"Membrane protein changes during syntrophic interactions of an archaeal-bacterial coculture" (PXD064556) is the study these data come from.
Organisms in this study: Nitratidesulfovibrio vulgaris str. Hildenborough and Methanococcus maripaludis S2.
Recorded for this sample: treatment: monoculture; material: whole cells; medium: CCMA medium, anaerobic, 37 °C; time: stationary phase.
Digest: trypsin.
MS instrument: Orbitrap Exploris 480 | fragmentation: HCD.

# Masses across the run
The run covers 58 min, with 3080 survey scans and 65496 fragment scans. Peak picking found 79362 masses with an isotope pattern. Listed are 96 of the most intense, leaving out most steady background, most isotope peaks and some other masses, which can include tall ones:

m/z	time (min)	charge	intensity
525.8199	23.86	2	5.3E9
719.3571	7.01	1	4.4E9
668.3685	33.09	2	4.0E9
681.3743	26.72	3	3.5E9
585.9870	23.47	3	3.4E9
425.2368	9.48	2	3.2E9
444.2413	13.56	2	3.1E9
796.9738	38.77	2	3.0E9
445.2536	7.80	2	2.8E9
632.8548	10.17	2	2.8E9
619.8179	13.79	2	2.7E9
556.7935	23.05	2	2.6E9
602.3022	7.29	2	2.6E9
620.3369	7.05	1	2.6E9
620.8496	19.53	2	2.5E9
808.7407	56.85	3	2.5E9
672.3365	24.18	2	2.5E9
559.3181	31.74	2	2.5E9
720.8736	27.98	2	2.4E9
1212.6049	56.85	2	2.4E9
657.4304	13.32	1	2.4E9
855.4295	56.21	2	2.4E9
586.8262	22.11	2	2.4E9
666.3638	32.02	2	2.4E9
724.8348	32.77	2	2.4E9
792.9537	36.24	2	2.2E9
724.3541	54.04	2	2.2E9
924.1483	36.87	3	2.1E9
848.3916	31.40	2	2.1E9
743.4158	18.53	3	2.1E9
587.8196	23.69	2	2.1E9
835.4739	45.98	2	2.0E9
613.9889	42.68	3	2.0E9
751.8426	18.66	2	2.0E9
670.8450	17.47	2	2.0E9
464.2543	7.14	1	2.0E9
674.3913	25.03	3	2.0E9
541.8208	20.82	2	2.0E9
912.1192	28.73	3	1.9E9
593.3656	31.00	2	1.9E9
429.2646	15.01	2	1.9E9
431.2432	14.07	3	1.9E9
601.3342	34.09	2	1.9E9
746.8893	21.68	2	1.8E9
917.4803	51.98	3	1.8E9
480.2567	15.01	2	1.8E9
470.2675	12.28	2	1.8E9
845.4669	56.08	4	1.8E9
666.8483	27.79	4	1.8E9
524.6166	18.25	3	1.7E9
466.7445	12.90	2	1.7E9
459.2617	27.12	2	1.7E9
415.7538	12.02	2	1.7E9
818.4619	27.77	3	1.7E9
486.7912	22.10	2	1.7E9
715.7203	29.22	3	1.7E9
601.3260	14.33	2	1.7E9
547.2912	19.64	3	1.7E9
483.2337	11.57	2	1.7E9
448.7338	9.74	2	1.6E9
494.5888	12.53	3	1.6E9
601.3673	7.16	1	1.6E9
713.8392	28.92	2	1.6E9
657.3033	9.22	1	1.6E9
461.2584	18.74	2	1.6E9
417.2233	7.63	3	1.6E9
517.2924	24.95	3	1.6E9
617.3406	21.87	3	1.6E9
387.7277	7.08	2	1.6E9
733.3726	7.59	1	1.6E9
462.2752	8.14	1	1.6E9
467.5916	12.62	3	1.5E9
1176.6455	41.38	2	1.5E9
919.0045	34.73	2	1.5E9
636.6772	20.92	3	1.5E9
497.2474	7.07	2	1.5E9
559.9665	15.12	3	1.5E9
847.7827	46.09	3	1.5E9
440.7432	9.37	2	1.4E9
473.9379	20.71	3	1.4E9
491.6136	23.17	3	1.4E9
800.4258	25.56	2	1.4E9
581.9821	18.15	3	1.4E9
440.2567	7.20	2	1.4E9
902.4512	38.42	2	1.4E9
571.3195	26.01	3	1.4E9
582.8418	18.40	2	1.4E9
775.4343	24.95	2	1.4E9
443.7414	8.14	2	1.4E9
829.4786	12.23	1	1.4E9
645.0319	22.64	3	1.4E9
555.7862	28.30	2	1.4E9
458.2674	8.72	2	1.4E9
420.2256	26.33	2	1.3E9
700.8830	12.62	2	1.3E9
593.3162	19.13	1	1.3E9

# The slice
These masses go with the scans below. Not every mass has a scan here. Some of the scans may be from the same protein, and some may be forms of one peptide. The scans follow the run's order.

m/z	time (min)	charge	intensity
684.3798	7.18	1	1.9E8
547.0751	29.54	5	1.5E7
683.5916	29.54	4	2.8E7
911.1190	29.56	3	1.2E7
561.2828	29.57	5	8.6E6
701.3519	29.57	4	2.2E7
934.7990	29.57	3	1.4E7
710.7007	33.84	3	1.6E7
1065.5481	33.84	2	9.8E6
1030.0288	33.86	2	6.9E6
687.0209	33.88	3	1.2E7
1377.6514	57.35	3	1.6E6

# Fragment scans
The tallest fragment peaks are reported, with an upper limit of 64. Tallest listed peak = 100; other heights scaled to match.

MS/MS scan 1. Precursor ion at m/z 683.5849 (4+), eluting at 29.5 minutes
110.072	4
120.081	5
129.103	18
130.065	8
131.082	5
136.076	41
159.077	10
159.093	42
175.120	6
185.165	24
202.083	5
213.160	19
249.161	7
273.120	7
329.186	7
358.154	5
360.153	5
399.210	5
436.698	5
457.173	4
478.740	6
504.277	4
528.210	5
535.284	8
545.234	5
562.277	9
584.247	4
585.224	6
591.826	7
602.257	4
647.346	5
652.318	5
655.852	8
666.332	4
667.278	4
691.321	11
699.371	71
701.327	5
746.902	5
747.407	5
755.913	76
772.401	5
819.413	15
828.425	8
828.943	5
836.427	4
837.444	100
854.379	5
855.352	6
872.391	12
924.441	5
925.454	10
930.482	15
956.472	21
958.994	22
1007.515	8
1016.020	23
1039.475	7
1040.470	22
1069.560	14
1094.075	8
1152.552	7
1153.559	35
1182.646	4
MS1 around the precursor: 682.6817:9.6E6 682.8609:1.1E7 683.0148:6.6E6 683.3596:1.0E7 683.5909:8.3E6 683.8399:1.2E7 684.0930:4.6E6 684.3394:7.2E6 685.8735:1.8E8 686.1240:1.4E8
Assigned peaks: 837.444 (y13++); 755.913 (y12++); 699.371 (y11++); 159.093 (W immonium); 136.076 (Y immonium); 1016.020 (y16++); 1040.470 (b11-H2O); 958.994 (y15++); 956.472 (y7); 930.482 (y14++); 819.413 (y6); 1069.560 (y8); 872.391 (b10); 691.321 (y5); 159.077 (b2); 562.277 (y4); 655.852 (y10++); 1094.075 (y18++); 1007.515 (y16-NH3++); 535.284 (y8++); 273.120 (b3); 591.826 (y9++); 329.186 (internal LSQ); 478.740 (y7++); 585.224 (b7-NH3); 175.120 (y1); 855.352 (b10-NH3); 747.407 (y12-NH3++); 854.379 (b10-H2O); 131.082 (a2); 746.902 (y12-H2O++); 399.210 (y3); 528.210 (b6-NH3); 701.327 (b8); 358.154 (internal NGW); 202.083 (internal NS); 360.153 (b4); 647.346 (y10-NH3++); 545.234 (b6); 1182.646 (y9); 457.173 (b5-NH3); 504.277 (y12+++); 602.257 (b7); 584.247 (b7-H2O); 110.072 (H immonium)
Match: TGNSNAGVNGWYLSQILHKEYHSR [tentative, 45%] or TGNSNAGVNGWYLSQLLHKEYHSR [tentative, 45%]
Mass alone cannot separate the I and L versions.

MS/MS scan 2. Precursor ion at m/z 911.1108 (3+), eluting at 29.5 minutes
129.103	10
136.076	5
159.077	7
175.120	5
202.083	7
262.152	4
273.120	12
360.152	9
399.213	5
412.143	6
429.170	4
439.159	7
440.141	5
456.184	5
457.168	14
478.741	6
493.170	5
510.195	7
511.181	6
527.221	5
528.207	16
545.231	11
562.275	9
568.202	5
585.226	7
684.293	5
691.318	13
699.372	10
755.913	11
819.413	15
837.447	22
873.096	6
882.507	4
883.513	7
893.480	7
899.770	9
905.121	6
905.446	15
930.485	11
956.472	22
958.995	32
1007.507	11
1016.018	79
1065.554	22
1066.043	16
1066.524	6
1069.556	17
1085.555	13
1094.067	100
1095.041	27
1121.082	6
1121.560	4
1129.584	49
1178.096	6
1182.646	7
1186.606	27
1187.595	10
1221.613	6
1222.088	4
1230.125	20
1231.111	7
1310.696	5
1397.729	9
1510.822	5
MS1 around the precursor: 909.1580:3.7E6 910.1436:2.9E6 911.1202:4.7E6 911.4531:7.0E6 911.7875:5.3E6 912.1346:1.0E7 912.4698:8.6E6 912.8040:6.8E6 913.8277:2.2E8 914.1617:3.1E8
Assigned peaks: 1094.067 (y18++); 1016.018 (y16++); 1129.584 (y19++); 958.995 (y15++); 1186.606 (y20++); 956.472 (y7); 837.447 (y13++); 1065.554 (y17++); 1230.125 (y21++); 1069.556 (y8); 528.207 (b6-NH3); 819.413 (y6); 905.446 (p-NH3+++); 457.168 (b5-NH3); 691.318 (y5); 1085.555 (b20++); 273.120 (b3); 1007.507 (y16-NH3++); 545.231 (b6); 930.485 (y14++); 755.913 (y12++); 699.372 (y11++); 1397.729 (y11); 562.275 (y4); 360.152 (b4); 585.226 (b7-NH3); 159.077 (b2); 1182.646 (y9); 202.083 (internal NS); 1178.096 (y20-NH3++); 905.121 (p-H2O+++); 1121.082 (y19-NH3++); 1221.613 (y21-NH3++); 478.741 (y7++); 684.293 (b8-NH3); 399.213 (y3); 456.184 (b5-H2O); 1310.696 (y10); 1510.822 (y12); 527.221 (b6-H2O); 136.076 (Y immonium); 175.120 (y1); 262.152 (y2)
Match: TGNSNAGVNGWYLSQILHKEYHSR [tentative, 45%] or TGNSNAGVNGWYLSQLLHKEYHSR [tentative, 45%]
Mass alone cannot separate the I and L versions.

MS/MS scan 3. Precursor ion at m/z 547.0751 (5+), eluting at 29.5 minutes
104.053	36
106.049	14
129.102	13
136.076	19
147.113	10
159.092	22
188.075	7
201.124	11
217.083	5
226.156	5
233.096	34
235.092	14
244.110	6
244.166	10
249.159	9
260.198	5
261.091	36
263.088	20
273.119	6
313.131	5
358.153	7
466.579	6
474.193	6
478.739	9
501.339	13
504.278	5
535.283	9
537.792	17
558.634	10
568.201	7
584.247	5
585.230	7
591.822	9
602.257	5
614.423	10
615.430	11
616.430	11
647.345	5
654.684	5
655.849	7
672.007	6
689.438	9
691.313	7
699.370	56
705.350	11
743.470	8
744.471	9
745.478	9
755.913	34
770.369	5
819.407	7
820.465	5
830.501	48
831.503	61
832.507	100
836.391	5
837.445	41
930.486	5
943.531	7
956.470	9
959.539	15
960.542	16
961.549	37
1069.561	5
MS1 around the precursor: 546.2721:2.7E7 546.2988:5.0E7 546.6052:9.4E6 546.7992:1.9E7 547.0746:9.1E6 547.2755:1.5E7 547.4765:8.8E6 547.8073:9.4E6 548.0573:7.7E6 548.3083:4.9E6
Assigned peaks: 699.370 (y11++); 837.445 (y13++); 755.913 (y12++); 159.092 (W immonium); 136.076 (Y immonium); 558.634 (y13+++); 956.470 (y7); 591.822 (y9++); 478.739 (y7++); 535.283 (y8++); 585.230 (b7-NH3); 819.407 (y6); 358.153 (internal NGW); 691.313 (y5); 655.849 (y10++); 474.193 (b5); 466.579 (y11+++); 273.119 (b3); 602.257 (b7); 1069.561 (y8); 504.278 (y12+++); 647.345 (y10-NH3++); 584.247 (b7-H2O); 930.486 (y14++)
Match: TGNSNAGVNGWYLSQILHKEYHSR [tentative, 50%] or TGNSNAGVNGWYLSQLLHKEYHSR [tentative, 50%]
Mass alone cannot separate the I and L versions.

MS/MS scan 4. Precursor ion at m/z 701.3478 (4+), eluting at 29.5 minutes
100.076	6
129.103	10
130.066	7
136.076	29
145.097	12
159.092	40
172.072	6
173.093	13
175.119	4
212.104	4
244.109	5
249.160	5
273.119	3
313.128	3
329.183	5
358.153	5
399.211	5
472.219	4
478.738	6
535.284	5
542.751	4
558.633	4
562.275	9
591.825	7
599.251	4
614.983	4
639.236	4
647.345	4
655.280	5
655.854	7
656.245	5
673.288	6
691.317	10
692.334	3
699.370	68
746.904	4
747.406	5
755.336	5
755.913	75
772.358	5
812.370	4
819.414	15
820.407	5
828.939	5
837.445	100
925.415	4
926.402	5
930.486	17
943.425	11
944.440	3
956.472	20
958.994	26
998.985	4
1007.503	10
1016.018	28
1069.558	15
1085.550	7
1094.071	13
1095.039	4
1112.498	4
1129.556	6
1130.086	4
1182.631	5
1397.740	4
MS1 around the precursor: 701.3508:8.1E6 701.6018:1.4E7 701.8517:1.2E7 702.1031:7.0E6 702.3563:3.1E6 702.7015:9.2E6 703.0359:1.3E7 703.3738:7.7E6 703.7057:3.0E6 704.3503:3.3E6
Assigned peaks: 837.445 (y13++); 755.913 (y12++); 699.370 (y11++); 159.092 (W immonium); 136.076 (Y immonium); 1016.018 (y16++); 958.994 (y15++); 956.472 (y7); 930.486 (y14++); 819.414 (y6); 1069.558 (y8); 1094.071 (y18++); 173.093 (b2); 145.097 (a2); 943.425 (b11); 691.317 (y5); 1007.503 (y16-NH3++); 562.275 (y4); 1085.550 (y18-NH3++); 655.854 (y10++); 591.825 (y9++); 673.288 (b8); 478.738 (y7++); 172.072 (internal GN); 1182.631 (y9); 329.183 (internal LSQ); 926.402 (b11-NH3); 820.407 (y21+++); 535.284 (y8++); 755.336 (b9-NH3); 358.153 (internal NGW); 399.211 (y3); 772.358 (b9); 655.280 (b8-H2O); 747.406 (y12-H2O++ 13C); 244.109 (internal GW); 212.104 (b3-H2O); 746.904 (y12-H2O++); 558.633 (y13+++); 925.415 (b11-H2O); 647.345 (y10-NH3++); 1397.740 (y11); 175.119 (y1); 273.119 (internal TGN)
Match: ATGNSNAGVNGWYLSQILHKEYHSR [tentative, 50%] or ATGNSNAGVNGWYLSQLLHKEYHSR [tentative, 50%]
Mass alone cannot separate the I and L versions.

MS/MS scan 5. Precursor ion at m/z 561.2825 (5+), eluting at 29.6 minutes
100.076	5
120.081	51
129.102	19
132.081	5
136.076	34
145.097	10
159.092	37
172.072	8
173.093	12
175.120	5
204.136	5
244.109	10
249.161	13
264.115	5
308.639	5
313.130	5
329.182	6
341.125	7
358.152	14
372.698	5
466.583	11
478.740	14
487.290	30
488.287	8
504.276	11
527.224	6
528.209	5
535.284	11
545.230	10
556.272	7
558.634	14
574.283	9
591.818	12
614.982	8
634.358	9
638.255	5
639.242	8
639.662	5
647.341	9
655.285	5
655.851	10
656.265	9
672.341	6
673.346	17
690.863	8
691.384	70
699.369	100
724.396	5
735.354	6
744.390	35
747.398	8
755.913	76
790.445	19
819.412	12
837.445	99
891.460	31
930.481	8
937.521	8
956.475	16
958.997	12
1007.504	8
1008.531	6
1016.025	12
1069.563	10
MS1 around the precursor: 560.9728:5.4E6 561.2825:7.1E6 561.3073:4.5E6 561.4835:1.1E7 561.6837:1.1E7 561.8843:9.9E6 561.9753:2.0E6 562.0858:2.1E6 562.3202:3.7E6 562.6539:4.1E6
Assigned peaks: 699.369 (y11++); 837.445 (y13++); 755.913 (y12++); 159.092 (W immonium); 136.076 (Y immonium); 956.475 (y7); 558.634 (y13+++); 358.152 (internal NGW); 478.740 (y7++); 958.997 (y15++); 819.412 (y6); 1016.025 (y16++); 173.093 (b2); 591.818 (y9++); 535.284 (y8++); 504.276 (y12+++); 466.583 (y11+++); 145.097 (a2); 1069.563 (y8); 655.851 (y10++); 244.109 (internal GW); 545.230 (b6); 647.341 (y10-NH3++); 656.265 (b8-NH3); 172.072 (internal GN); 930.481 (y14++); 747.398 (y12-NH3++); 1007.504 (y16-NH3++); 690.863 (y11-NH3++); 527.224 (b6-H2O); 329.182 (internal LSQ); 655.285 (b8-H2O); 175.120 (y1); 528.209 (b6-NH3); 639.662 (y15+++)
Match: ATGNSNAGVNGWYLSQILHKEYHSR [tentative, 50%] or ATGNSNAGVNGWYLSQLLHKEYHSR [tentative, 50%]
Mass alone cannot separate the I and L versions.

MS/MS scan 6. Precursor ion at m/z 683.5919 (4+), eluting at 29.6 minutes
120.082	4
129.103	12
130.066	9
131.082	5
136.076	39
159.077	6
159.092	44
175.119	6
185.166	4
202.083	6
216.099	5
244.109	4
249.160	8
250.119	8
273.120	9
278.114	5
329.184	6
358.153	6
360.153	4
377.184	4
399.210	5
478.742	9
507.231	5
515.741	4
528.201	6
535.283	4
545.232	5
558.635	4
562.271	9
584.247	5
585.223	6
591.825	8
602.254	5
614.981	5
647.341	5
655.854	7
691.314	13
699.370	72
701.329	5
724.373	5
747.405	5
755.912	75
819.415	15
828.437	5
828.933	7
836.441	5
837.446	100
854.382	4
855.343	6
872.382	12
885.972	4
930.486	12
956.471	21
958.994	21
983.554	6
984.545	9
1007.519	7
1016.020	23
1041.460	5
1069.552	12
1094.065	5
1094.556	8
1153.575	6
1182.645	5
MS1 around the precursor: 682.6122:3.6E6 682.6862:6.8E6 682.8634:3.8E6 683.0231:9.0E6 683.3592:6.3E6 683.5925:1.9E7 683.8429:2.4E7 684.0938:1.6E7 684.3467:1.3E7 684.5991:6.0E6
Assigned peaks: 837.446 (y13++); 755.912 (y12++); 699.370 (y11++); 159.092 (W immonium); 136.076 (Y immonium); 1016.020 (y16++); 956.471 (y7); 958.994 (y15++); 819.415 (y6); 691.314 (y5); 1069.552 (y8); 930.486 (y14++); 872.382 (b10); 273.120 (b3); 478.742 (y7++); 562.271 (y4); 591.825 (y9++); 828.933 (y13-NH3++); 655.854 (y10++); 329.184 (internal LSQ); 159.077 (b2); 585.223 (b7-NH3); 528.201 (b6-NH3); 358.153 (internal NGW); 175.119 (y1); 202.083 (internal NS); 828.437 (y13-H2O++); 584.247 (b7-H2O); 399.210 (y3); 701.329 (b8); 647.341 (y10-NH3++); 216.099 (internal SQ); 1182.645 (y9); 747.405 (y12-NH3++); 1094.065 (y18++); 131.082 (a2); 545.232 (b6); 602.254 (b7); 558.635 (y13+++); 360.153 (b4); 854.382 (b10-H2O); 535.283 (y8++); 244.109 (internal GW)
Match: TGNSNAGVNGWYLSQILHKEYHSR [tentative, 50%] or TGNSNAGVNGWYLSQLLHKEYHSR [tentative, 50%]
Mass alone cannot separate the I and L versions.

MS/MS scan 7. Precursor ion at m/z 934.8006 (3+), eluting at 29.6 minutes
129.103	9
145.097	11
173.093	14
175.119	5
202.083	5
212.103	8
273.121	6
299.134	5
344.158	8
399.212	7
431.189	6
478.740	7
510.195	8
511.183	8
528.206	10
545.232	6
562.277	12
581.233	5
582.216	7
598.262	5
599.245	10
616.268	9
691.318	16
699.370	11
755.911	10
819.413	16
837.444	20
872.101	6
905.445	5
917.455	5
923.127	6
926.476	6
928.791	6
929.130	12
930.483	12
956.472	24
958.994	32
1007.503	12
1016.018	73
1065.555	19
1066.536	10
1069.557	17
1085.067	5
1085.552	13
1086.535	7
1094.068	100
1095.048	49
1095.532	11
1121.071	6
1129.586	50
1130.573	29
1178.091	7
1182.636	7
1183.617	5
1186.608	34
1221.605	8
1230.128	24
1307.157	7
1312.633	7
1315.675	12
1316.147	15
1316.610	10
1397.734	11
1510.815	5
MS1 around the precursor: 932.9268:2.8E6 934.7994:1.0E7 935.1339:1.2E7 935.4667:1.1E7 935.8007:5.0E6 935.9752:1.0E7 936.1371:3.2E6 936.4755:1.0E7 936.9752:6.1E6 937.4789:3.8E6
Assigned peaks: 1094.068 (y18++); 1016.018 (y16++); 1129.586 (y19++); 1186.608 (y20++); 958.994 (y15++); 1230.128 (y21++); 956.472 (y7); 837.444 (y13++); 1065.555 (y17++); 1069.557 (y8); 691.318 (y5); 819.413 (y6); 173.093 (b2); 1085.552 (y18-NH3++); 930.483 (y14++); 562.277 (y4); 1007.503 (y16-NH3++); 929.130 (p-NH3+++); 1397.734 (y11); 145.097 (a2); 699.370 (y11++); 528.206 (b6-NH3); 599.245 (b7-NH3); 755.911 (y12++); 616.268 (b7); 344.158 (b4); 212.103 (b3-H2O); 1221.605 (y21-NH3++); 1182.636 (y9); 1178.091 (y20-NH3++); 399.212 (y3); 478.740 (y7++); 431.189 (b5); 273.121 (internal TGN); 545.232 (b6); 1121.071 (b21++); 928.791 (p-H2O+++); 598.262 (b7-H2O); 1510.815 (y12); 175.119 (y1); 1085.067 (y18-H2O++); 202.083 (internal NS)
Match: ATGNSNAGVNGWYLSQILHKEYHSR [tentative, 50%] or ATGNSNAGVNGWYLSQLLHKEYHSR [tentative, 50%]
Mass alone cannot separate the I and L versions.

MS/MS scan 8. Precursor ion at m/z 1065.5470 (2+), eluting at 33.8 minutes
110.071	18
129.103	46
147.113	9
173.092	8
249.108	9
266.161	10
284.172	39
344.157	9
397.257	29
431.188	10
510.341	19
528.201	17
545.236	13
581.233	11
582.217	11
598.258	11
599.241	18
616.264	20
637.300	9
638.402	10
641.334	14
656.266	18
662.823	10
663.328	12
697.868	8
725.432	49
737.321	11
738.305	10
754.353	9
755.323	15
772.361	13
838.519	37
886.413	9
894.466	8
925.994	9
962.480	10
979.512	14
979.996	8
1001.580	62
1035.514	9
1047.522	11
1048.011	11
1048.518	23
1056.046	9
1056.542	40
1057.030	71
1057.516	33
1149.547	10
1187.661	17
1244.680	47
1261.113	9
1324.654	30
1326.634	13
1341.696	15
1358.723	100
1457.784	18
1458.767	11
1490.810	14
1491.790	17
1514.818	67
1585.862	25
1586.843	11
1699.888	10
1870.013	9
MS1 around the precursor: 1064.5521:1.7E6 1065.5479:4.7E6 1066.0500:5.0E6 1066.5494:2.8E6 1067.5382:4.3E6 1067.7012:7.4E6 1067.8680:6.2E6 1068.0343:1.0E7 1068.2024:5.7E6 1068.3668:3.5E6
Assigned peaks: 1358.723 (y11); 1057.030 (p-NH3++); 1514.818 (y13); 1001.580 (y8); 725.432 (y6); 1244.680 (y10); 129.103 (y1-H2O); 1056.542 (p-H2O++); 284.172 (y2); 838.519 (y7); 397.257 (y3); 1585.862 (y14); 616.264 (b7); 510.341 (y4); 1457.784 (y12); 599.241 (b7-NH3); 110.071 (H immonium); 656.266 (b8-NH3); 1187.661 (y9); 528.201 (b6-NH3); 1341.696 (y11-NH3); 545.236 (b6); 772.361 (b9); 598.258 (b7-H2O); 266.161 (y2-H2O); 1699.888 (y15); 638.402 (y5); 431.188 (b5); 344.157 (b4); 886.413 (b10); 754.353 (b9-H2O); 147.113 (y1); 173.092 (b2)
Match: ATGNSNAGVNGWYLSQILHK [tentative, 50%] or ATGNSNAGVNGWYLSQLLHK [tentative, 50%]
Mass alone cannot separate the I and L versions.

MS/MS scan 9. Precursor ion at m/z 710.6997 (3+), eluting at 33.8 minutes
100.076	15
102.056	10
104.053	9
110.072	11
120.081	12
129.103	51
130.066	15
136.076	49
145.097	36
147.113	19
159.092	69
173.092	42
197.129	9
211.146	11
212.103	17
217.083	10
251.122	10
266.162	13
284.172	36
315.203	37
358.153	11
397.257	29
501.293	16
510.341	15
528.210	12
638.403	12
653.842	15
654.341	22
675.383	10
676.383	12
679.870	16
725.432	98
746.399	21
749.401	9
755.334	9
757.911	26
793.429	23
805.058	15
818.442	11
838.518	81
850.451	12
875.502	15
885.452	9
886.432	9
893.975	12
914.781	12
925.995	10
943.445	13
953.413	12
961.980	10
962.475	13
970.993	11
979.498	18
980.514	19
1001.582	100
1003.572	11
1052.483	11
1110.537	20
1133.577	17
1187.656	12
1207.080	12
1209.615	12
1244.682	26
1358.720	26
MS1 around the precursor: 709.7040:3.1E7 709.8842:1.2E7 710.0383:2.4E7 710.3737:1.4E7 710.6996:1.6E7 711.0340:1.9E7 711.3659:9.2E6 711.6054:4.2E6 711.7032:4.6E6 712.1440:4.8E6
Assigned peaks: 1001.582 (y8); 725.432 (y6); 838.518 (y7); 159.092 (W immonium); 129.103 (y1-H2O); 136.076 (Y immonium); 173.092 (b2); 284.172 (y2); 145.097 (a2); 397.257 (y3); 757.911 (y13++); 1244.682 (y10); 1358.720 (y11); 793.429 (y14++); 147.113 (y1); 979.498 (y18++); 212.103 (b3-H2O); 679.870 (y11++); 501.293 (y8++); 510.341 (y4); 266.162 (y2-H2O); 850.451 (y15++); 1187.656 (y9); 638.403 (y5); 528.210 (b6-NH3); 893.975 (y16++); 110.072 (H immonium); 358.153 (internal NGW); 970.993 (y18-NH3++); 885.452 (y16-NH3++); 749.401 (y13-NH3++); 755.334 (b9-NH3)
Match: ATGNSNAGVNGWYLSQILHK [tentative, 50%] or ATGNSNAGVNGWYLSQLLHK [tentative, 50%]
Mass alone cannot separate the I and L versions.

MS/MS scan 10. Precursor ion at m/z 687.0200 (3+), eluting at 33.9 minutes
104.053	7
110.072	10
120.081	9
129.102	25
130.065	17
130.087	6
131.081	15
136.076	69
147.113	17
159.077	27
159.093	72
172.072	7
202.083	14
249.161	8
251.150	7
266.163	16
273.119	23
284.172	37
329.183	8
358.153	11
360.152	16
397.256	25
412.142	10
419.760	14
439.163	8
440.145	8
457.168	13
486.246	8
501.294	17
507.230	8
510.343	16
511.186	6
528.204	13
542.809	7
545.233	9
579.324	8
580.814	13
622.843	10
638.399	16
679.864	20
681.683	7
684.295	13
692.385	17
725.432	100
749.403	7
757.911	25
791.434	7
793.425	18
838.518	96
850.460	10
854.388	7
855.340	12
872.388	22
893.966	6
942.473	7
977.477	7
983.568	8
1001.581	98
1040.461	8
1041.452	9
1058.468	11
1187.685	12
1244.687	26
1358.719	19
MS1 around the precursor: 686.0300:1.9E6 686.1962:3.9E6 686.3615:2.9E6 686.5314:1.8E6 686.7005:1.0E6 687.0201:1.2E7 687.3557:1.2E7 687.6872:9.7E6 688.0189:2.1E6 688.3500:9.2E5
Assigned peaks: 725.432 (y6); 1001.581 (y8); 838.518 (y7); 159.093 (W immonium); 136.076 (Y immonium); 284.172 (y2); 159.077 (b2); 1244.687 (y10); 757.911 (y13++); 397.256 (y3); 129.102 (y1-H2O); 273.119 (b3); 872.388 (b10); 679.864 (y11++); 1358.719 (y11); 793.425 (y14++); 147.113 (y1); 501.294 (y8++); 638.399 (y5); 360.152 (b4); 266.163 (y2-H2O); 510.343 (y4); 131.081 (a2); 202.083 (internal NS); 419.760 (y7++); 528.204 (b6-NH3); 684.295 (b8-NH3); 457.168 (b5-NH3); 1058.468 (b11); 358.153 (internal NGW); 110.072 (H immonium); 622.843 (y10++); 545.233 (b6); 329.183 (internal LSQ); 1040.461 (b11-H2O); 983.568 (y8-H2O); 749.403 (y13-NH3++); 172.072 (internal GN); 942.473 (y17-NH3++); 251.150 (internal LH); 893.966 (y16++); 130.087 (y1-NH3)
Match: TGNSNAGVNGWYLSQILHK [tentative, 50%] or TGNSNAGVNGWYLSQLLHK [tentative, 50%]
Mass alone cannot separate the I and L versions.

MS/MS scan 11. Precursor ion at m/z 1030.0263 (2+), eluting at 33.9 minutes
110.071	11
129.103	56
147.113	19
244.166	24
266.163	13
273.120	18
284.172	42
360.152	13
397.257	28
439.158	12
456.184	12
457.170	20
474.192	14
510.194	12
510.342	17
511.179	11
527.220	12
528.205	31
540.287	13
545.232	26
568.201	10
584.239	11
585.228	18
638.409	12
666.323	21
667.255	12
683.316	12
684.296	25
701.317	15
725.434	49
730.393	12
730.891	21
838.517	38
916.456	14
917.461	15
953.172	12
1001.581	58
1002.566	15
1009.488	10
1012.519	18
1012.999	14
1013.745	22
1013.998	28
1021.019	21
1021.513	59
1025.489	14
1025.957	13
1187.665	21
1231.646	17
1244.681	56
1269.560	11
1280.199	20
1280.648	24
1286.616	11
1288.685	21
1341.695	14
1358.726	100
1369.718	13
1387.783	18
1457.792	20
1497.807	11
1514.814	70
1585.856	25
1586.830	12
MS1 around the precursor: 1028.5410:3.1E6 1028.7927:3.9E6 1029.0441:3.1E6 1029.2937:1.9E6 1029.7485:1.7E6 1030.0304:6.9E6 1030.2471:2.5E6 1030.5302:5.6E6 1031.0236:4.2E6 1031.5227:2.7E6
Assigned peaks: 1358.726 (y11); 1514.814 (y13); 1021.513 (p-NH3++); 1001.581 (y8); 1244.681 (y10); 129.103 (y1-H2O); 725.434 (y6); 284.172 (y2); 838.517 (y7); 528.205 (b6-NH3); 397.257 (y3); 545.232 (b6); 1585.856 (y14); 684.296 (b8-NH3); 1187.665 (y9); 1021.019 (p-H2O++); 457.170 (b5-NH3); 1457.792 (y12); 147.113 (y1); 273.120 (b3); 585.228 (b7-NH3); 510.342 (y4); 701.317 (b8); 474.192 (b5); 1341.695 (y11-NH3); 266.163 (y2-H2O); 360.152 (b4); 527.220 (b6-H2O); 683.316 (b8-H2O); 456.184 (b5-H2O); 584.239 (b7-H2O); 110.071 (H immonium)
Match: TGNSNAGVNGWYLSQILHK [tentative, 50%] or TGNSNAGVNGWYLSQLLHK [tentative, 50%]
Mass alone cannot separate the I and L versions.

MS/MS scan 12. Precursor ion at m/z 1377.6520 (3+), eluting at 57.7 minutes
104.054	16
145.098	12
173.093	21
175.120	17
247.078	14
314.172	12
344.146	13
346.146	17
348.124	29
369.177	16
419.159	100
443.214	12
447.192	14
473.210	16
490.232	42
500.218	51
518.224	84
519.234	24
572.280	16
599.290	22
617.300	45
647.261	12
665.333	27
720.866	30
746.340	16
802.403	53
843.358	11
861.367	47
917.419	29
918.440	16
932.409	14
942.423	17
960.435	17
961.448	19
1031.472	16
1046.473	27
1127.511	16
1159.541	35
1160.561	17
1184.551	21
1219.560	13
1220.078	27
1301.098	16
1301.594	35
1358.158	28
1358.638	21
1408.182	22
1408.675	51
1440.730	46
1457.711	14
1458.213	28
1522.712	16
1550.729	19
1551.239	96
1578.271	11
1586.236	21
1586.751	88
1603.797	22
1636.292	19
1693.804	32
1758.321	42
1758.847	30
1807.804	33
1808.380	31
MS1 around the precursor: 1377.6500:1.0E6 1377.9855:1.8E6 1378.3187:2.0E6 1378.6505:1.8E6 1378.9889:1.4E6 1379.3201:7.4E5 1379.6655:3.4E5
Assigned peaks: 419.159 (b4); 1586.751 (y14-NH3); 518.224 (b5); 802.403 (y14++); 500.218 (b5-H2O); 1408.675 (y24++ 13C); 861.367 (b8); 1440.730 (y13); 617.300 (b6); 490.232 (a5); 1159.541 (y10); 1301.594 (y22++ 13C); 1693.804 (b16); 720.866 (y13++); 348.124 (internal TMD); 917.419 (y8); 1458.213 (y25++ 13C); 1046.473 (y9); 599.290 (b6-H2O); 1603.797 (y14); 1408.182 (y24++); 1586.236 (y28++); 173.093 (b2); 1550.729 (y27++); 960.435 (b9); 346.146 (internal MDV); 942.423 (b9-H2O); 175.120 (y1); 1301.098 (y22++); 1127.511 (y19++); 746.340 (b7); 104.054 (M immonium); 1031.472 (b10); 447.192 (internal TMDV); 1457.711 (y25++); 1219.560 (y21++); 344.146 (internal VED); 145.098 (a2); 443.214 (internal DVVE); 314.172 (internal DVV); 843.358 (b8-H2O)
Match: ATMDVVEDVAGEVTLYALEQYDDYPALLED(me)HFGGSQR [tentative, 45%] or ATMDVVEDVAGEVTLYALEQYDDYPALLEDHFGGSQR(me) [doubtful, 20%] or ATMDVVEDVAGEVTLYALEQYDDYPALLE(me)DHFGGSQR [doubtful, 5%]
These differ only in where the modification sits.

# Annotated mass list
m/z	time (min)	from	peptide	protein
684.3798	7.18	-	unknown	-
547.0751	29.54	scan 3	TGNSNAGVNGWYLSQILHKEYHSR (I or L uncertain)	mcrA
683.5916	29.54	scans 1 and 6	TGNSNAGVNGWYLSQILHKEYHSR (I or L uncertain)	mcrA
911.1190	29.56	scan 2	TGNSNAGVNGWYLSQILHKEYHSR (I or L uncertain)	mcrA
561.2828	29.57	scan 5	ATGNSNAGVNGWYLSQILHKEYHSR (I or L uncertain)	mcrA
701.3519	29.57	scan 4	ATGNSNAGVNGWYLSQILHKEYHSR (I or L uncertain)	mcrA
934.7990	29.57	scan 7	ATGNSNAGVNGWYLSQILHKEYHSR (I or L uncertain)	mcrA
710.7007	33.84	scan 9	ATGNSNAGVNGWYLSQILHK (I or L uncertain)	mcrA
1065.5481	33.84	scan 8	ATGNSNAGVNGWYLSQILHK (I or L uncertain)	mcrA
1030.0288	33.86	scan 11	TGNSNAGVNGWYLSQILHK (I or L uncertain)	mcrA
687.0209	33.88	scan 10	TGNSNAGVNGWYLSQILHK (I or L uncertain)	mcrA
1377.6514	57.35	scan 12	ATMDVVEDVAGEVTLYALEQYDDYPALLED(me)HFGGSQR (only a guess)	mcrA, if the peptide is right

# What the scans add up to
- Scans 1, 2, 3, 4, 5, 6, 7, 8, 9, 10 and 11: 4 peptides of Methyl-coenzyme M reductase subunit alpha (mcrA, Q6LWZ5). These scans cover residues 419-443 of its 553 residues. Scan 12 may belong here too.